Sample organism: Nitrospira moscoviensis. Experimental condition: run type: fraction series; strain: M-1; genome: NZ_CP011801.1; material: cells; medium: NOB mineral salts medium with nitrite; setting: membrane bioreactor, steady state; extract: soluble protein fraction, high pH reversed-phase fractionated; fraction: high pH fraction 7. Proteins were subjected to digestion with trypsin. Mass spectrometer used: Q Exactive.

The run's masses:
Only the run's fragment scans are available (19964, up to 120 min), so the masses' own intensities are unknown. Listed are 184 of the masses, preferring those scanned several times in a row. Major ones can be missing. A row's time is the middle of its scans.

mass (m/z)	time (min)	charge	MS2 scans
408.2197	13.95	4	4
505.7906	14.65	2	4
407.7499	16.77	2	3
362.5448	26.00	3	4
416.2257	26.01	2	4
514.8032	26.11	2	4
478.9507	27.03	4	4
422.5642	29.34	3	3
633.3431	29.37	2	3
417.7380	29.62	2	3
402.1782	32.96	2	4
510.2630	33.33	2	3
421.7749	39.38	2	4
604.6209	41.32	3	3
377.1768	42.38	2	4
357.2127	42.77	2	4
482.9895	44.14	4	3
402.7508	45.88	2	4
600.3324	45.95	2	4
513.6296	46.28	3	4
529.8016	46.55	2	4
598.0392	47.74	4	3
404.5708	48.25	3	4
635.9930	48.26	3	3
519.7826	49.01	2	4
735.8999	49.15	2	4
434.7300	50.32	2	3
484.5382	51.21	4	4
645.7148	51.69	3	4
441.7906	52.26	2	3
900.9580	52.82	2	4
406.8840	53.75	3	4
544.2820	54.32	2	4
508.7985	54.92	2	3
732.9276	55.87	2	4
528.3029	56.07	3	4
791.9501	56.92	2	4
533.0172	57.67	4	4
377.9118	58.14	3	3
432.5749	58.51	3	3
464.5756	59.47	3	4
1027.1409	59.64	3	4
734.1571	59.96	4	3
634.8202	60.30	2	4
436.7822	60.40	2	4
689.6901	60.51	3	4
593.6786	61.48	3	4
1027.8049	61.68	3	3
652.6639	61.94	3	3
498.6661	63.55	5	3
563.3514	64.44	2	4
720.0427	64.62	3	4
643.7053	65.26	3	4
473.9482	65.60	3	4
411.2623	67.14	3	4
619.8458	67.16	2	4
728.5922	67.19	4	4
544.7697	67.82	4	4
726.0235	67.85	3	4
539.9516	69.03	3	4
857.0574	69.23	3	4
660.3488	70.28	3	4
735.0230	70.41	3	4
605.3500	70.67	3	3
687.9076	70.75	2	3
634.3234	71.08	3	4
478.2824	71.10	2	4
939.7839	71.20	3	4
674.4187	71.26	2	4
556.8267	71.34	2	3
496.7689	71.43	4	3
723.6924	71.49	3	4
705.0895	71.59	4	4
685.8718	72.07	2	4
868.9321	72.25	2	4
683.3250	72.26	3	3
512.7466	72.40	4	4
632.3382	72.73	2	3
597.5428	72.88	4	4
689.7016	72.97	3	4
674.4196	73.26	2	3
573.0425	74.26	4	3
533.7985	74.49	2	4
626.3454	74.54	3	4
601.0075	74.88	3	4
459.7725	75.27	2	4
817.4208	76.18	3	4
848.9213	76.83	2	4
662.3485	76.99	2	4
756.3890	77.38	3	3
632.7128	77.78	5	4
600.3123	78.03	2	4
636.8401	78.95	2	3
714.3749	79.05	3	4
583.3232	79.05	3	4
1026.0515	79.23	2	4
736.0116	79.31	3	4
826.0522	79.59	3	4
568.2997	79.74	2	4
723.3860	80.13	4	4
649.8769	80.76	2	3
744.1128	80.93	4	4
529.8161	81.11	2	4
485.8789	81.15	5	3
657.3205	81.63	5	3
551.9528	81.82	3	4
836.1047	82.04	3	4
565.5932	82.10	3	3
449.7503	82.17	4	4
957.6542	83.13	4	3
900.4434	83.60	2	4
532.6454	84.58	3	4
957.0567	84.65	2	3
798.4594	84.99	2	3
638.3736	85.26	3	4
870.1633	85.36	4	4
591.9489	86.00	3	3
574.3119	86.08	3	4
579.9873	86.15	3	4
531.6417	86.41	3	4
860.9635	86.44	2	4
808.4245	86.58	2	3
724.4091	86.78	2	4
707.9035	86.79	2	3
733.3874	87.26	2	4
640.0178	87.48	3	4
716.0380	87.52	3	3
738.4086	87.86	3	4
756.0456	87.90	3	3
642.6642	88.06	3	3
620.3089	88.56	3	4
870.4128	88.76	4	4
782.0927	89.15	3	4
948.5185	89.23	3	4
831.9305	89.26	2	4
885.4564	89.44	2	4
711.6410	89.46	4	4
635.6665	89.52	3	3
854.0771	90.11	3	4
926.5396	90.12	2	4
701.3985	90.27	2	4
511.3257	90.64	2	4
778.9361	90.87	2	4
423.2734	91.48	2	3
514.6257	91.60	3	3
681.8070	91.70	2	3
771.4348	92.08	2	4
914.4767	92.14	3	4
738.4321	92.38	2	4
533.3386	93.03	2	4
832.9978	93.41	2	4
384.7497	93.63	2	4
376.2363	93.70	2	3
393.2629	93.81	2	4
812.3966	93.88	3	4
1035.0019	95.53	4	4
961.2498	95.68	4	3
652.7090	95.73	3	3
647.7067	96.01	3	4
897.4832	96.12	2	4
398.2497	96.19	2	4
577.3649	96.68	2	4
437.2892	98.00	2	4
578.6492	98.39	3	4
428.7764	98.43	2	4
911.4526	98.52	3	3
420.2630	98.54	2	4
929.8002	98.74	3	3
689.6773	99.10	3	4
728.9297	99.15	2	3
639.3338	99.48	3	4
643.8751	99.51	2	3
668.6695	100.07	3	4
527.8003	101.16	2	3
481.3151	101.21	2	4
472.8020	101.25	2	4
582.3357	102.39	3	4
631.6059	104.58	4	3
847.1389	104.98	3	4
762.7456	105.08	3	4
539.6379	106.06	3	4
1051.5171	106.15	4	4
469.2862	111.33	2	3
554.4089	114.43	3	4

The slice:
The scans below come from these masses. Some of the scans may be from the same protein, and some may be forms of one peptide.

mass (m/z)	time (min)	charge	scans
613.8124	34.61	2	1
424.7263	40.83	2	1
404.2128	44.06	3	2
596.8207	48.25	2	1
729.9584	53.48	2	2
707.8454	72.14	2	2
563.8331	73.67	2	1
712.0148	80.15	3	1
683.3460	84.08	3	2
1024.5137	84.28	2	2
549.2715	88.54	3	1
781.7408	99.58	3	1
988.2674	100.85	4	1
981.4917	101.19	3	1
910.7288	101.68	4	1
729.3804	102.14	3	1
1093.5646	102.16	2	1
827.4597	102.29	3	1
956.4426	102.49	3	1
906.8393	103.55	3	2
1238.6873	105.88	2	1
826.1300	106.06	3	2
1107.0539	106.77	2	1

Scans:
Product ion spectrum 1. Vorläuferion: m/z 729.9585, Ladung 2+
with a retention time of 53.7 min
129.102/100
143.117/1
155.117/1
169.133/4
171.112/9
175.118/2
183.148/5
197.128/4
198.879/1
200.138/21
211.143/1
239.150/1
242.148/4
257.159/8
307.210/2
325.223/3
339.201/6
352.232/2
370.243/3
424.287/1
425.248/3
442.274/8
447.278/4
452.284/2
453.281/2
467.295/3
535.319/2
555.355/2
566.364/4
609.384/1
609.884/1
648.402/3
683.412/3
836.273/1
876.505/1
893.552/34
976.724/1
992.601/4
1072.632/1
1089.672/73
Best match: LGAKPVPIQIPIGR, probability 99%
Source protein: Elongation factor G (fusA, A0A0K2G9I2)
Matched peaks:
175.118 y1
442.274 y4
555.355 y5
683.412 y6
893.552 y8
447.278 y8^2
1089.672 y10
609.384 y11^2
171.112 b2
242.148 b3
370.243 b4
467.295 b5
566.364 b6
425.248 y4-NH3
1072.632 y10-NH3
352.232 b4-H2O
143.117 a2
169.133 internal PV-CO
183.148 internal PI-CO
197.128 internal PV
200.138 internal AK
211.143 internal PI
257.159 internal GAK
325.223 internal KPV
339.201 internal PIQ
452.284 internal PIQI
535.319 internal PVPIQ
648.402 internal PVPIQI
609.884 y11^2 isotope

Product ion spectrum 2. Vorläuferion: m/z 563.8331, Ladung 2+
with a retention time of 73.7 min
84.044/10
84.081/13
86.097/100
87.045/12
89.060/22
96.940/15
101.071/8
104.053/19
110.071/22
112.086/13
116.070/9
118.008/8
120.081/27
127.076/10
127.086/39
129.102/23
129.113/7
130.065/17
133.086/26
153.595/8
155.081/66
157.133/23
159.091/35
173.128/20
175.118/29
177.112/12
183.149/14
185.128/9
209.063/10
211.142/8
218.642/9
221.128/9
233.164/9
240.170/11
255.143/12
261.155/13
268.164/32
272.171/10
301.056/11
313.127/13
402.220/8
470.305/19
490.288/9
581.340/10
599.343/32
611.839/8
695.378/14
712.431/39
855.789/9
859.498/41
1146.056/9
Best match: GPLFLEVVPR, probability 99%
Source protein: Putative 2-deoxycytidine 5-triphosphate deaminase (NITMOv2_4080, A0A0K2GHY9)
Matched peaks:
175.118 y1
272.171 y2
470.305 y4
599.343 y5
712.431 y6
859.498 y7
155.081 b2
268.164 b3
255.143 y2-NH3
581.340 y5-H2O
127.086 a2
240.170 a3
183.149 internal PL-CO
211.142 internal PL
84.044 imm E-H2O
86.097 imm L/I
112.086 imm R-NH3
120.081 imm F
129.113 imm R

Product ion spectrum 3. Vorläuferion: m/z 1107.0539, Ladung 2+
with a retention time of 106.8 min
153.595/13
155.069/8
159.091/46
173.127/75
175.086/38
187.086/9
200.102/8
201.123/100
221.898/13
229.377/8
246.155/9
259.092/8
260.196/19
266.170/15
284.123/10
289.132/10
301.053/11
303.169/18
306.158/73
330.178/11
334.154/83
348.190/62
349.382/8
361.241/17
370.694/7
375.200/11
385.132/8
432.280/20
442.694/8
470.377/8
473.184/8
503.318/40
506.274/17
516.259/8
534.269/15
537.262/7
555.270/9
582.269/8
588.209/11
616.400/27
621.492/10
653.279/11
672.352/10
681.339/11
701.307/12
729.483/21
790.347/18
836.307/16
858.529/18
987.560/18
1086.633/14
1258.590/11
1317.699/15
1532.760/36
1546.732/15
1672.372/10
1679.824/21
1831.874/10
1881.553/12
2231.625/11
Best match: TVFWFSEDDVEELLAATLK, probability 99%
Source protein: Lipoprotein (NITMOv2_0584, A0A0K2G7W4)
Matched peaks:
260.196 y2
361.241 y3
432.280 y4
503.318 y5
616.400 y6
729.483 y7
858.529 y8
987.560 y9
1086.633 y10
1532.760 y14
1679.824 y15
201.123 b2
348.190 b3
534.269 b4
681.339 b5
330.178 b3-H2O
516.259 b4-H2O
173.127 a2
506.274 a4
259.092 internal EE
306.158 internal FW-CO
334.154 internal FW
473.184 internal DVEE
159.091 imm W

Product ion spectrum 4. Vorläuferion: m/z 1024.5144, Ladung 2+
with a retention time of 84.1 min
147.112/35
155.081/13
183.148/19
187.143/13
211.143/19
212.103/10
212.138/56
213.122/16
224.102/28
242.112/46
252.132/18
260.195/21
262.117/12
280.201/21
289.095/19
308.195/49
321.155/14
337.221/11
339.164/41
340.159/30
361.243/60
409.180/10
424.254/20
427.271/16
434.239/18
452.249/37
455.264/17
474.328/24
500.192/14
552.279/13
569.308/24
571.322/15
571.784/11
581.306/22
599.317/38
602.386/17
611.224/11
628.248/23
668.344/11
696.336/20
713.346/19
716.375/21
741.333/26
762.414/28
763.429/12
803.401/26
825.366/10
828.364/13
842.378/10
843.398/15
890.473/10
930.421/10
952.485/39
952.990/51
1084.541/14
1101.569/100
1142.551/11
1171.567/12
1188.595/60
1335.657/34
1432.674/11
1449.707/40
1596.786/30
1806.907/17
Best match: SGPPLFNFSPNQC(+57.02)QITLK, probability 99%
Source protein: Lipoprotein (NITMOv2_0409, A0A0K2G7D5)
Matched peaks:
147.112 y1
260.195 y2
361.243 y3
474.328 y4
602.386 y5
762.414 y6
890.473 y7
1101.569 y9
1188.595 y10
1335.657 y11
668.344 y11^2
1449.707 y12
1596.786 y13
1806.907 y15
952.485 y16^2
242.112 b3
339.164 b4
452.249 b5
599.317 b6
1084.541 y9-NH3
1171.567 y10-NH3
1432.674 y12-NH3
224.102 b3-H2O
321.155 b4-H2O
434.239 b5-H2O
581.306 b6-H2O
696.336 b7-NH3
843.398 b8-NH3
930.421 b9-NH3
424.254 a5
571.322 a6
155.081 internal GP
183.148 internal PL-CO
211.143 internal PL
212.103 internal PN
252.132 internal GPP
262.117 internal FN
289.095 internal QC(+57.02)
308.195 internal PPL
340.159 internal PNQ
455.264 internal PPLF
500.192 internal PNQC(+57.02)
569.308 internal PPLFN
628.248 internal PNQC(+57.02)Q
716.375 internal PPLFNF
741.333 internal PNQC(+57.02)QI
952.990 y16^2 isotope

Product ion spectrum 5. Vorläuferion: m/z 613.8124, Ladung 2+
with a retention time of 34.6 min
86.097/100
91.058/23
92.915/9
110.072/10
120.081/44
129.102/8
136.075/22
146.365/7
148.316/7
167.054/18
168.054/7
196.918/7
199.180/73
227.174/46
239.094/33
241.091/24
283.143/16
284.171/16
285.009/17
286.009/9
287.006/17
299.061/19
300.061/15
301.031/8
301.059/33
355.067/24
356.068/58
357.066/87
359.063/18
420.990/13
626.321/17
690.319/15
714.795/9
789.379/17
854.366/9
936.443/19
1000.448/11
Best match: ILFYTGM(+15.99)THK, probability 90%
Source protein: Elongation factor G (fusA, A0A0K2G9I2)
Matched peaks:
284.171 y2
690.319 y6
1000.448 y8
227.174 b2
129.102 y1-H2O
626.321 y6-CH4SO
199.180 a2
86.097 imm L/I
110.072 imm H
120.081 imm F
136.075 imm Y

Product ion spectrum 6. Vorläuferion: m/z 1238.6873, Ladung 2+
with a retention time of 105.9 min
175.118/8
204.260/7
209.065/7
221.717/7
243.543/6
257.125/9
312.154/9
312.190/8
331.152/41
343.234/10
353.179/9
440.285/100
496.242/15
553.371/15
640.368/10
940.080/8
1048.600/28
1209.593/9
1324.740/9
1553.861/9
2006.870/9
Best match: GVQQLLDAVVEYLPSPVDIPPVK, probability 60%; else something else, probability 40%
Source protein: Elongation factor G (fusA, A0A0K2G9I2), if the peptide is right
Matched peaks:
343.234 y3
440.285 y4
553.371 y5
1048.600 y10
1324.740 y12
257.125 internal QQ
312.154 internal PVD
496.242 internal PSPVD

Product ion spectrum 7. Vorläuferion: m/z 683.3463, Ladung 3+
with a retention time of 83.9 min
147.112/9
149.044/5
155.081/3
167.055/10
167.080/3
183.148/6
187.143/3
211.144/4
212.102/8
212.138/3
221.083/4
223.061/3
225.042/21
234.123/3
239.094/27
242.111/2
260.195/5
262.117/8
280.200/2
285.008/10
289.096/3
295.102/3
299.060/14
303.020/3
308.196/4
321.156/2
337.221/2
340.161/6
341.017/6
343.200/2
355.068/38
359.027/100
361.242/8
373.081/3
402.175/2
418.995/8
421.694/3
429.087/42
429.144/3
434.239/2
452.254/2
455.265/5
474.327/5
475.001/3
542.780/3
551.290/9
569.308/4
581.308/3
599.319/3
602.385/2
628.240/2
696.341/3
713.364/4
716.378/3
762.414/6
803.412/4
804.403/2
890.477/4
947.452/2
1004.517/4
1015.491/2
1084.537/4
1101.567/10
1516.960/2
The same neutral mass as scan 4, at another charge and at about the same time. Shared peaks include that scan's y1, y2, y3, y4, y5, y6, y7 and y9.
Best match: SGPPLFNFSPNQC(+57.02)QITLK, probability 99%
Source protein: Lipoprotein (NITMOv2_0409, A0A0K2G7D5)
Matched peaks:
147.112 y1
260.195 y2
361.242 y3
474.327 y4
602.385 y5
762.414 y6
890.477 y7
1004.517 y8
1101.567 y9
551.290 y9^2
242.111 b3
452.254 b5
599.319 b6
713.364 b7
947.452 b9
1084.537 y9-NH3
542.780 y9-NH3^2
321.156 b4-H2O
434.239 b5-H2O
581.308 b6-H2O
696.341 b7-NH3

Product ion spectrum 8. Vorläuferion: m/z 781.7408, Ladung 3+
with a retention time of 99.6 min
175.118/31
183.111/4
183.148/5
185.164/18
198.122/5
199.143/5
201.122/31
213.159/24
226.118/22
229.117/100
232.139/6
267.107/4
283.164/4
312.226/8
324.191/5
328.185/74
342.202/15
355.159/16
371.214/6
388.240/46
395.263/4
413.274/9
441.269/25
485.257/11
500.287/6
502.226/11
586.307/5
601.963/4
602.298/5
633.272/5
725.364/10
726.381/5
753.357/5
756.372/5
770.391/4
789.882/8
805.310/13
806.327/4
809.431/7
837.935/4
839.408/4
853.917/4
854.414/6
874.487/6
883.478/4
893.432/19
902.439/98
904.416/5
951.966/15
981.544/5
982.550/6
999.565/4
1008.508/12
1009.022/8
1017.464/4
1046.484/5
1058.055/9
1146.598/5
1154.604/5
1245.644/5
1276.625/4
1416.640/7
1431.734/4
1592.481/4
Best match: VEVLVPQEFMGDVIGNLN(+0.98)GRR, probability 95%
Source protein: Elongation factor G (fusA, A0A0K2G9I2)
Matched peaks:
175.118 y1
388.240 y3
999.565 y9
500.287 y9^2
586.307 y11^2
725.364 y13^2
789.882 y14^2
853.917 y15^2
902.439 y16^2
951.966 y17^2
1008.508 y18^2
1058.055 y19^2
229.117 b2
328.185 b3
441.269 b4
371.214 y3-NH3
485.257 y4-H2O
770.391 y7-NH3
883.478 y8-NH3
982.550 y9-NH3
893.432 y16-H2O^2
201.122 a2
413.274 a4
185.164 internal VL-CO
198.122 internal PQ-CO
213.159 internal VL
226.118 internal PQ
312.226 internal VLV
324.191 internal EVL-H2O
342.202 internal EVL
355.159 internal PQE
502.226 internal PQEF
854.414 y15^2 isotope

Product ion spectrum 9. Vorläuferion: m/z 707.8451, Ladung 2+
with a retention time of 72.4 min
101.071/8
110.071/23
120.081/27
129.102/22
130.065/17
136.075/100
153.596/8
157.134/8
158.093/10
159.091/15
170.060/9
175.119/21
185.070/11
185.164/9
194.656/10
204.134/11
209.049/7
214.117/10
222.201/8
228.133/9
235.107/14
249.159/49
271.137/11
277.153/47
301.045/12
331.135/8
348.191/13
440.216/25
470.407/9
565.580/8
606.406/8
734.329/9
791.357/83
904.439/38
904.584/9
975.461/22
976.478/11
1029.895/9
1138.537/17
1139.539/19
Best match: YLYAIGGGQMWR, probability 99%
Source protein: Fibronectin type-III domain-containing protein (NITMOv2_3374, A0A0K2GFN6)
Matched peaks:
175.119 y1
734.329 y6
791.357 y7
904.439 y8
1138.537 y10
277.153 b2
440.216 b3
158.093 y1-NH3
249.159 a2
228.133 internal IGG
235.107 internal YA
348.191 internal LYA
101.071 imm Q
136.075 imm Y
159.091 imm W
1139.539 y10 isotope

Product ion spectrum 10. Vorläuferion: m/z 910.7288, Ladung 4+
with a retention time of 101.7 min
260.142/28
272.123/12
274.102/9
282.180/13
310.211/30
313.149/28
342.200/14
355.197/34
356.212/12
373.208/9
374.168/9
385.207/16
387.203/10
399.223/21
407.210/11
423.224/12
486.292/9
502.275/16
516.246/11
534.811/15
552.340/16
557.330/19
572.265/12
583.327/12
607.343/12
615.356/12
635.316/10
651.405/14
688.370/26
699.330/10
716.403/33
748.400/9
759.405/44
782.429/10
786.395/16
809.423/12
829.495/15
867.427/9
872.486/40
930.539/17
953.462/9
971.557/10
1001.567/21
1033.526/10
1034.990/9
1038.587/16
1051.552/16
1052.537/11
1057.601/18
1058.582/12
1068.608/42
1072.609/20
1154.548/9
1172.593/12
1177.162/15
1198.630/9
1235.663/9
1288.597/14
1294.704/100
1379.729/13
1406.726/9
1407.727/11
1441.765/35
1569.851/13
Best match: GATTGDTLADEKQPVLLEVMKFPEPVIAMAIEPK picked at isotope +1, probability 90%
Source protein: Elongation factor G (fusA, A0A0K2G9I2)
Matched peaks:
373.208 y3
486.292 y4
557.330 y5
688.370 y6
759.405 y7
872.486 y8
971.557 y9
1068.608 y10
534.811 y10^2
1294.704 y12
1441.765 y13
1569.851 y14
1288.597 b13
355.197 y3-H2O
313.149 b4-H2O
699.330 b8-H2O
572.265 b12-NH3^2
260.142 internal MK
274.102 internal TGD
310.211 internal PVL
342.200 internal LEV
374.168 internal FPE
387.203 internal IAMA
407.210 internal MKF
423.224 internal PEPV
552.340 internal PVLLE
583.327 internal PVIAMA
607.343 internal PEPVIA
651.405 internal PVLLEV

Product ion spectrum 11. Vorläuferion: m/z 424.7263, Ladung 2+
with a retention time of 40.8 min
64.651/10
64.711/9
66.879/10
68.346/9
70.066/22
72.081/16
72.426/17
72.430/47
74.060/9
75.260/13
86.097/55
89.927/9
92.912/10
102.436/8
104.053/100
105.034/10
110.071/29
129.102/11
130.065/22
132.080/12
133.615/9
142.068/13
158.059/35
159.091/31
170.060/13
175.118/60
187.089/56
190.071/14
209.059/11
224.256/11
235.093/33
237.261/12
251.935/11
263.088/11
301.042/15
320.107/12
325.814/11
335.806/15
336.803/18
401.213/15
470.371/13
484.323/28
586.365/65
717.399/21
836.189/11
Best match: MMGLLQR, probability 95%
Source protein: Uncharacterized protein (NITMOv2_1328, A0A0K2G9V9)
Matched peaks:
175.118 y1
586.365 y5
717.399 y6
263.088 b2
320.107 b3
235.093 a2
86.097 imm L/I
104.053 imm M

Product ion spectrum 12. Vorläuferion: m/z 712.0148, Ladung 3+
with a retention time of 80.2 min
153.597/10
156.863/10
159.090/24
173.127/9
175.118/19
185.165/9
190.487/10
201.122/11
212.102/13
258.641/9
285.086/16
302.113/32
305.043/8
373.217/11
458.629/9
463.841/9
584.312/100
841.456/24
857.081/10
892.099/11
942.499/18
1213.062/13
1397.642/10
Best match: WDISSITSSNTTGSIPNPTR, probability 90%
Source protein: Fibronectin type-III domain-containing protein (NITMOv2_3374, A0A0K2GFN6)
Matched peaks:
175.118 y1
373.217 y3
584.312 y5
841.456 y8
942.499 y9
302.113 b2
173.127 internal IS-CO
201.122 internal IS
212.102 internal PN
159.090 imm W

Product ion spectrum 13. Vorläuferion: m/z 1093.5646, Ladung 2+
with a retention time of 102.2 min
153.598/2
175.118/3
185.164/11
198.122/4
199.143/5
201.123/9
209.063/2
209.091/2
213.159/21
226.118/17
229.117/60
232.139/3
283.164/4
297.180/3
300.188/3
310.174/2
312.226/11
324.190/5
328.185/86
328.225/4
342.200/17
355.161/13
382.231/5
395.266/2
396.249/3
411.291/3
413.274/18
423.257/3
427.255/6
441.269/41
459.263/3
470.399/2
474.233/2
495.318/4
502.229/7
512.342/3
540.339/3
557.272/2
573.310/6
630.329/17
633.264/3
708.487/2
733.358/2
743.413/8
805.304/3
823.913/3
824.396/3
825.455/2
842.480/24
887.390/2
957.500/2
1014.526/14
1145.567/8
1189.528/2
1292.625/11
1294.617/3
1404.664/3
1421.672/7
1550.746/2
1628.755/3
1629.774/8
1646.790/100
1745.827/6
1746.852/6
Against scan 8, this peptide measures about 157.09 Da lighter. The peaks in common include that scan's b2, b3, b4 and y1. Moved by the same mass: that scan's y9 to 842.480 (y8 here).
Best match: VEVLVPQEFMGDVIGNLNGR, probability 99%
Source protein: Elongation factor G (fusA, A0A0K2G9I2)
Matched peaks:
175.118 y1
232.139 y2
459.263 y4
573.310 y5
630.329 y6
743.413 y7
842.480 y8
957.500 y9
1014.526 y10
1145.567 y11
1292.625 y12
1421.672 y13
1646.790 y15
229.117 b2
328.185 b3
441.269 b4
540.339 b5
825.455 y8-NH3
1404.664 y13-NH3
1629.774 y15-NH3
310.174 b3-H2O
423.257 b4-H2O
201.123 a2
300.188 a3
413.274 a4
512.342 a5
185.164 internal VL-CO
198.122 internal PQ-CO
213.159 internal VL
226.118 internal PQ
312.226 internal VLV
324.190 internal EVL-H2O
342.200 internal EVL
355.161 internal PQE
502.229 internal PQEF
633.264 internal PQEFM

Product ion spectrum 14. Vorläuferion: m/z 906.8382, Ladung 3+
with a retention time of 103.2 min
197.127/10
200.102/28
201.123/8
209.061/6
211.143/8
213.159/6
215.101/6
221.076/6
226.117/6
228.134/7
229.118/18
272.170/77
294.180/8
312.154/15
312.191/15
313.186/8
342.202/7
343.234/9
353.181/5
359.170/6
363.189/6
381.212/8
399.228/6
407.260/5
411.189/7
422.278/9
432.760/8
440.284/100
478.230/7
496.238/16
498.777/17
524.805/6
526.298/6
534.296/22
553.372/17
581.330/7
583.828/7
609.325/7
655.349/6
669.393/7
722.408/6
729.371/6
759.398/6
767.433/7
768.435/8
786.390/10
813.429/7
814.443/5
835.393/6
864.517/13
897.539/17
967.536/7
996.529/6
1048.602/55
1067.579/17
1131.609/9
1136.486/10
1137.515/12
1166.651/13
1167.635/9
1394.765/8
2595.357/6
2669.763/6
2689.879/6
Best match: NKGVQQLLDAVVEYLPSPVDIPPVK, probability 99%
Source protein: Elongation factor G (fusA, A0A0K2G9I2)
Matched peaks:
343.234 y3
440.284 y4
553.372 y5
864.517 y8
432.760 y8^2
1048.602 y10
524.805 y10^2
399.228 b4
655.349 b6
768.435 b7
498.777 b9^2
1067.579 b10
534.296 b10^2
1166.651 b11
583.828 b11^2
1394.765 b13
422.278 y4-H2O
226.117 b2-NH3
1131.609 b21-NH3^2
272.170 a3
197.127 internal PV
201.123 internal LD-CO
211.143 internal LP
215.101 internal VD
228.134 internal VQ
229.118 internal LD
294.180 internal PPV
312.154 internal PVD
342.202 internal LLD
381.212 internal PSPV
496.238 internal PSPVD
609.325 internal PSPVDI

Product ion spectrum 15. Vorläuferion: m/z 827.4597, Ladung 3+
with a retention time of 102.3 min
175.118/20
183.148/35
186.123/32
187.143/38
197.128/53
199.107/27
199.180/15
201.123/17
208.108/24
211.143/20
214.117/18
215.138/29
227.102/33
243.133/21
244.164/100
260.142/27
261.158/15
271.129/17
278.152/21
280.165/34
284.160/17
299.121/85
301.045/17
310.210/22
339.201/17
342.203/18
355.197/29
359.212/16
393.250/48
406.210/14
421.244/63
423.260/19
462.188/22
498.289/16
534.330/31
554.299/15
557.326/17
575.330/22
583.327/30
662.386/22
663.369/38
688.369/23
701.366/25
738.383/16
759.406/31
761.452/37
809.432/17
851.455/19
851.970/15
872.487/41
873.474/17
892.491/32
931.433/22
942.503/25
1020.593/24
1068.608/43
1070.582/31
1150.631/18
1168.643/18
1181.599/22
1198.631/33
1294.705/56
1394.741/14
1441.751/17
Best match: QPVLLEVMKFPEPVIAMAIEPK picked at isotope +1, probability 90%
Source protein: Elongation factor G (fusA, A0A0K2G9I2)
Matched peaks:
244.164 y2
557.326 y5
688.369 y6
759.406 y7
872.487 y8
1068.608 y10
1294.705 y12
1441.751 y13
355.197 y3-H2O
208.108 b2-H2O
421.244 b4-NH3
534.330 b5-NH3
662.386 b6-H2O
663.369 b6-NH3
761.452 b7-H2O
892.491 b8-H2O
1020.593 b9-H2O
1168.643 b10-NH3
1394.741 b12-NH3
851.970 b15-H2O^2
310.210 internal PVL
342.203 internal LEV
359.212 internal VMK
583.327 internal PVIAMA

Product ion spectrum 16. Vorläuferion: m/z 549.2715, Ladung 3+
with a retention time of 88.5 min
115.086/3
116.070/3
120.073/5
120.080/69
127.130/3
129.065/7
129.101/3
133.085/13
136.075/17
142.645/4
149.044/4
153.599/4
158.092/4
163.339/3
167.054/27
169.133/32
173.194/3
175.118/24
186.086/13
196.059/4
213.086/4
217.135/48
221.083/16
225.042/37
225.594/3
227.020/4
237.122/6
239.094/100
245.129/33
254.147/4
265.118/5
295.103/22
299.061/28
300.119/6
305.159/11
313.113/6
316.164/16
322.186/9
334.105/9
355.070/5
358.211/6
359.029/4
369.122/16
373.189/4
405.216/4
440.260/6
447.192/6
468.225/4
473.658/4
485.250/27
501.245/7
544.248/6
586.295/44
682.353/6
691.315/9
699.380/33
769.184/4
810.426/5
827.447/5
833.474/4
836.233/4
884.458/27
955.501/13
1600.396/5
Best match: IMSDPFAGQLTYFR, probability 99%
Source protein: Elongation factor G (fusA, A0A0K2G9I2)
Matched peaks:
175.118 y1
322.186 y2
485.250 y3
586.295 y4
699.380 y5
827.447 y6
884.458 y7
955.501 y8
245.129 b2
447.192 b4
544.248 b5
691.315 b6
158.092 y1-NH3
305.159 y2-NH3
468.225 y3-NH3
682.353 y5-NH3
810.426 y6-NH3
405.216 y6-H2O^2
217.135 a2
129.065 internal AG
186.086 internal GQ
213.086 internal DP
237.122 internal TY-CO
265.118 internal TY
300.119 internal SDP
316.164 internal PFA
334.105 internal MSD
373.189 internal PFAG
501.245 internal PFAGQ
120.080 imm F
136.075 imm Y

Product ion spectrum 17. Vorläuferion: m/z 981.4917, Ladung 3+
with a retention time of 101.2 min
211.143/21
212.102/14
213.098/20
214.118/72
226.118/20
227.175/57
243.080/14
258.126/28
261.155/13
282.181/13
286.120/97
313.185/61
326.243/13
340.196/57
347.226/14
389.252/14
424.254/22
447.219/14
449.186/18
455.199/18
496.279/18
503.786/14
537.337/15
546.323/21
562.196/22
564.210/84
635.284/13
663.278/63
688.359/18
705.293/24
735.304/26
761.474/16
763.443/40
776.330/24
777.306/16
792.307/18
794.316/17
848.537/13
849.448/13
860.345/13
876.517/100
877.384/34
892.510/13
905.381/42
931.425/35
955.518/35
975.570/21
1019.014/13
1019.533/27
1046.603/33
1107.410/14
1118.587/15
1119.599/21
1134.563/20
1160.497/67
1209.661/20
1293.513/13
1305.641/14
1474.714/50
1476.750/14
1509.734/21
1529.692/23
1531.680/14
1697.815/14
Best match: LIVWGGGHN(+0.98)GYYGNELYAVDLSTLTVK picked at isotope +2, probability 65%; else LIVWGGGHNGYYGN(+0.98)ELYAVDLSTLTVK picked at isotope +2, probability 20%
Source protein: Fibronectin type-III domain-containing protein (NITMOv2_3374, A0A0K2GFN6)
Matched peaks, assuming the first:
347.226 y3
761.474 y7
975.570 y9
1046.603 y10
1209.661 y11
227.175 b2
326.243 b3

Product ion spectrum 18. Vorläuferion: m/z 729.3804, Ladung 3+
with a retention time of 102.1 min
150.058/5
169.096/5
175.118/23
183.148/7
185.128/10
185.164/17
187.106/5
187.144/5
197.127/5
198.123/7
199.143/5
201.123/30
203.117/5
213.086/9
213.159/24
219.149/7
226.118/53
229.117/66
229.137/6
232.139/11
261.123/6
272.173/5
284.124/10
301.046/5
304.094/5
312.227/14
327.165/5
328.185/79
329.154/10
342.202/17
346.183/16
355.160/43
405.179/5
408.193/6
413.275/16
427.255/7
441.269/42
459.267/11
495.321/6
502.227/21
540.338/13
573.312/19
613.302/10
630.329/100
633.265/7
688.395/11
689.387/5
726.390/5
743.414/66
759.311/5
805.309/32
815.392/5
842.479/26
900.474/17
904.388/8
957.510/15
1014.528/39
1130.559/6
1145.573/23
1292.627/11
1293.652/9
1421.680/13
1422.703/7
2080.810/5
Same neutral mass as scan 13, in a different charge state and at about the same time. The peaks in common include that scan's y6, y7, y8, y9, y10, y11, y12 and y13.
Best match: VEVLVPQEFMGDVIGNLNGR, probability 99%
Source protein: Elongation factor G (fusA, A0A0K2G9I2)
Matched peaks:
175.118 y1
232.139 y2
346.183 y3
459.267 y4
573.312 y5
630.329 y6
743.414 y7
842.479 y8
957.510 y9
1014.528 y10
1145.573 y11
1292.627 y12
1421.680 y13
229.117 b2
328.185 b3
441.269 b4
540.338 b5
329.154 y3-NH3
613.302 y6-NH3
726.390 y7-NH3
815.392 y15-NH3^2
201.123 a2
413.275 a4
185.164 internal VL-CO
197.127 internal VP
198.123 internal PQ-CO
213.159 internal VL
226.118 internal PQ
304.094 internal MGD
312.227 internal VLV
342.202 internal EVL
355.160 internal PQE
502.227 internal PQEF
633.265 internal PQEFM

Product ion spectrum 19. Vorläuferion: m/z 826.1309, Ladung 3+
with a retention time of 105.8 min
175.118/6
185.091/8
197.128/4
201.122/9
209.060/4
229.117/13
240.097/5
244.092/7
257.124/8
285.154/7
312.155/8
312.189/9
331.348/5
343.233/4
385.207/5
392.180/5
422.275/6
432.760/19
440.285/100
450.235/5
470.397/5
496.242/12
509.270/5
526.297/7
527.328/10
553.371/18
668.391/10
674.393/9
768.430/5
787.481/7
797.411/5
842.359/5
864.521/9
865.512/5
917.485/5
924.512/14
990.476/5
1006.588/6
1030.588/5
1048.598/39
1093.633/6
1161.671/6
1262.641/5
Compared with scan 14, the neutral mass is about 242.12 Da lighter. Recurring here: that scan's y3, y4, y5, y8, y8^2 and y10. Shifted by that mass: that scan's b11 to 924.512 (b9 here).
Best match: GVQQLLDAVVEYLPSPVDIPPVK, probability 90%
Source protein: Elongation factor G (fusA, A0A0K2G9I2)
Matched peaks:
343.233 y3
440.285 y4
553.371 y5
668.391 y6
864.521 y8
432.760 y8^2
1048.598 y10
1161.671 y11
285.154 b3
526.297 b5
924.512 b9
422.275 y4-H2O
1030.588 y10-H2O
509.270 b5-NH3
185.091 internal PS
197.128 internal PV
201.122 internal LD-CO
229.117 internal LD
257.124 internal QQ
312.155 internal PVD
385.207 internal DAVV
392.180 internal VEY
496.242 internal PSPVD

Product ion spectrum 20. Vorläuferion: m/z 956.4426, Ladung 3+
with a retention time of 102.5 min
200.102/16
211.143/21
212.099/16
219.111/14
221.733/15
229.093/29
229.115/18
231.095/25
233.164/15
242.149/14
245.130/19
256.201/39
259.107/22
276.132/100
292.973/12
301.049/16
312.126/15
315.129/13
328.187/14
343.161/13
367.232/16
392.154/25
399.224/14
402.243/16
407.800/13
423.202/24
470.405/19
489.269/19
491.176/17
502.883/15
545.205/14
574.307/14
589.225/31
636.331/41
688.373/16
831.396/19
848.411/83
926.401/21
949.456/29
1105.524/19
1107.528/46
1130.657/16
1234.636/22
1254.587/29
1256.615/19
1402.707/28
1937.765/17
Best match: FQFADTTDMNQSLLFGTTPDFNDLK picked at isotope +1, probability 85%; else something else, probability 15%
Source protein: Three-Cys-motif partner protein TcmP (NITMOv2_3048, A0A0K2GFT0)
Matched peaks:
489.269 y4
636.331 y5
848.411 y7
949.456 y8
1107.528 y10
1254.587 y11
276.132 b2
423.202 b3
831.396 y7-NH3
259.107 b2-NH3
343.161 internal NDL
589.225 internal PDFND

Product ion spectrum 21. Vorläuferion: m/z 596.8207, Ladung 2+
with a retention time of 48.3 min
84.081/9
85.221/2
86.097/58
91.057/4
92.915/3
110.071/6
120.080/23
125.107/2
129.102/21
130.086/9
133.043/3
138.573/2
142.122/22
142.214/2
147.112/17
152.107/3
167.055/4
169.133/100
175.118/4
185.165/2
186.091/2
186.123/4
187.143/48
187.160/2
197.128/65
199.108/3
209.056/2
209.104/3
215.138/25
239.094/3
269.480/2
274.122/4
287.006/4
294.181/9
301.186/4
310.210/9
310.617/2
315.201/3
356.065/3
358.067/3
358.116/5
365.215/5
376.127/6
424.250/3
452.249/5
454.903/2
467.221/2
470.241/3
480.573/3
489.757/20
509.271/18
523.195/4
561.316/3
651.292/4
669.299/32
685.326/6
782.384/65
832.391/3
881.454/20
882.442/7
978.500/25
Best match: ITPVIC(+57.02)GSAFK, probability 99%
Source protein: Elongation factor G (fusA, A0A0K2G9I2)
Matched peaks:
147.112 y1
294.181 y2
365.215 y3
452.249 y4
509.271 y5
669.299 y6
782.384 y7
881.454 y8
978.500 y9
489.757 y9^2
215.138 b2
129.102 y1-H2O
130.086 y1-NH3
651.292 y6-H2O
197.128 b2-H2O
187.143 a2
199.108 internal TP
274.122 internal IC(+57.02)
310.210 internal PVI
376.127 internal C(+57.02)GSA
470.241 internal PVIC(+57.02)
84.081 imm K-NH3
86.097 imm L/I
120.080 imm F
133.043 imm C(cam)

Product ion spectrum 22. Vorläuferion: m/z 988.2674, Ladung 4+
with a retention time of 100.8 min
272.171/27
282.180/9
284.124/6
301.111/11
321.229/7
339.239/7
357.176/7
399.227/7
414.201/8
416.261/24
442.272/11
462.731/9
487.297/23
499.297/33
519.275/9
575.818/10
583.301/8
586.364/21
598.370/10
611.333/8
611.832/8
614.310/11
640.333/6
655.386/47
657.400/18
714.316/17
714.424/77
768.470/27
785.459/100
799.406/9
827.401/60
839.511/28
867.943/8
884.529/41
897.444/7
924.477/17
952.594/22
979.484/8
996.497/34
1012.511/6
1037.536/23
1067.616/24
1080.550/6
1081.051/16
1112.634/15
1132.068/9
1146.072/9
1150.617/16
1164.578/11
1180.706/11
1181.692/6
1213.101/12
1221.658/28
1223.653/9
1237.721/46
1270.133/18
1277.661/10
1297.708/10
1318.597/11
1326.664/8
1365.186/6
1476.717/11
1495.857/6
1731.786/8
Best match: LQGDHYIPIIAPIGTDREGNTYNINADLVAGAVAGALR picked at isotope +1, probability 98%
Source protein: Acetylglutamate kinase (argB, A0A0K2G6U8)
Matched peaks:
416.261 y4
487.297 y5
586.364 y6
657.400 y7
714.424 y8
785.459 y9
884.529 y10
1112.634 y12
1297.708 y14
414.201 b4
714.316 b6
827.401 b7
462.731 b8^2
1037.536 b9
519.275 b9^2
1150.617 b10
575.818 b10^2
1221.658 b11
611.333 b11^2
1081.051 b20^2
1213.101 b22^2
1270.133 b23^2
1326.664 b24^2
1476.717 b27^2
399.227 y4-NH3
799.406 a7
282.180 internal IAP
301.111 internal QGD
611.832 b11^2 isotope

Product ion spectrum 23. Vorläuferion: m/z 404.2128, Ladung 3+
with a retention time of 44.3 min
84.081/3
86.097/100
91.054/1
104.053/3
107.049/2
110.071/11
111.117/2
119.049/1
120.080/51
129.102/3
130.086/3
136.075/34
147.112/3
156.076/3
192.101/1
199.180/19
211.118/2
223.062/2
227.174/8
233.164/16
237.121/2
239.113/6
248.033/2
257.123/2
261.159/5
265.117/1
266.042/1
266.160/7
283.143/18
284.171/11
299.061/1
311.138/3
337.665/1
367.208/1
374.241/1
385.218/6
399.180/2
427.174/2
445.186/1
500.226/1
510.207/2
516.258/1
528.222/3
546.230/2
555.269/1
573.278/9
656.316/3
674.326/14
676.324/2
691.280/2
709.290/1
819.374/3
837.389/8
Relative to scan 5, the neutral mass is about 15.99 Da lighter. The peaks in common include that scan's b2 and y2. Moved by the same mass: that scan's y6 to 674.326.
Best match: ILFYTGMTHK, probability 99%
Source protein: Elongation factor G (fusA, A0A0K2G9I2)
Matched peaks:
147.112 y1
284.171 y2
385.218 y3
516.258 y4
573.278 y5
674.326 y6
337.665 y6^2
837.389 y7
227.174 b2
374.241 b3
129.102 y1-H2O
130.086 y1-NH3
266.160 y2-H2O
367.208 y3-H2O
555.269 y5-H2O
656.316 y6-H2O
819.374 y7-H2O
199.180 a2
211.118 internal TH-CO
233.164 internal LF-CO
237.121 internal YT-CO
239.113 internal TH
261.159 internal LF
265.117 internal YT
283.143 internal FY-CO
311.138 internal FY
427.174 internal GMTH
84.081 imm K-NH3
86.097 imm L/I
104.053 imm M
110.071 imm H
120.080 imm F
136.075 imm Y

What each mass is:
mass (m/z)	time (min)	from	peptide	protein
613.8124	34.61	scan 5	ILFYTGM(+15.99)THK	fusA
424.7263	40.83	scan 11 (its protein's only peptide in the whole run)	MMGLLQR	Uncharacterized protein (A0A0K2G9V9) (rests on one peptide)
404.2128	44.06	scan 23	ILFYTGMTHK	fusA
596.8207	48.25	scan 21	ITPVIC(+57.02)GSAFK	fusA
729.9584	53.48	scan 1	LGAKPVPIQIPIGR	fusA
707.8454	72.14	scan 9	YLYAIGGGQMWR	Fibronectin type-III domain-containing protein (A0A0K2GFN6)
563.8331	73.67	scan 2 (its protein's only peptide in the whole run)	GPLFLEVVPR	Putative 2-deoxycytidine 5-triphosphate deaminase (A0A0K2GHY9) (rests on one peptide)
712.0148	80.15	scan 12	WDISSITSSNTTGSIPNPTR	Fibronectin type-III domain-containing protein (A0A0K2GFN6)
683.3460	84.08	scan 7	SGPPLFNFSPNQC(+57.02)QITLK	Lipoprotein (A0A0K2G7D5)
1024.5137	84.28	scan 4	SGPPLFNFSPNQC(+57.02)QITLK	Lipoprotein (A0A0K2G7D5)
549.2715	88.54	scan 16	IMSDPFAGQLTYFR	fusA
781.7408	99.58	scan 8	VEVLVPQEFMGDVIGNLN(+0.98)GRR	fusA
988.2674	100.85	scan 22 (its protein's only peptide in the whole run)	LQGDHYIPIIAPIGTDREGNTYNINADLVAGAVAGALR picked at isotope +1	argB (rests on one peptide)
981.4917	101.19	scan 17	LIVWGGGHN(+0.98)GYYGNELYAVDLSTLTVK picked at isotope +2 (uncertain)	Fibronectin type-III domain-containing protein (A0A0K2GFN6)
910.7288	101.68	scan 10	GATTGDTLADEKQPVLLEVMKFPEPVIAMAIEPK picked at isotope +1	fusA
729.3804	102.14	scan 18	VEVLVPQEFMGDVIGNLNGR	fusA
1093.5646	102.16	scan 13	VEVLVPQEFMGDVIGNLNGR	fusA
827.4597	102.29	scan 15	QPVLLEVMKFPEPVIAMAIEPK picked at isotope +1	fusA
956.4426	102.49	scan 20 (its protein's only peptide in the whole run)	FQFADTTDMNQSLLFGTTPDFNDLK picked at isotope +1	Three-Cys-motif partner protein TcmP (A0A0K2GFT0) (rests on one peptide)
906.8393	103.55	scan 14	NKGVQQLLDAVVEYLPSPVDIPPVK	fusA
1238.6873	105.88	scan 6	GVQQLLDAVVEYLPSPVDIPPVK (uncertain)	fusA, if the peptide is right
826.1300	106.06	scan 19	GVQQLLDAVVEYLPSPVDIPPVK	fusA
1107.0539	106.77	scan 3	TVFWFSEDDVEELLAATLK	Lipoprotein (A0A0K2G7W4)

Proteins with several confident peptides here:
- Scans 1, 5, 8, 10, 13, 14, 15, 16, 18, 19, 21 and 23: 10 peptides of Elongation factor G (fusA, A0A0K2G9I2). These scans cover residues 30-39, 155-168, 254-289, 316-329, 382-415 and 607-627 of its 693 residues. Scan 6 may belong here too.
- Scans 9, 12 and 17: 3 peptides of Fibronectin type-III domain-containing protein (NITMOv2_3374, A0A0K2GFN6). These scans cover residues 81-107 and 254-285 of its 779 residues.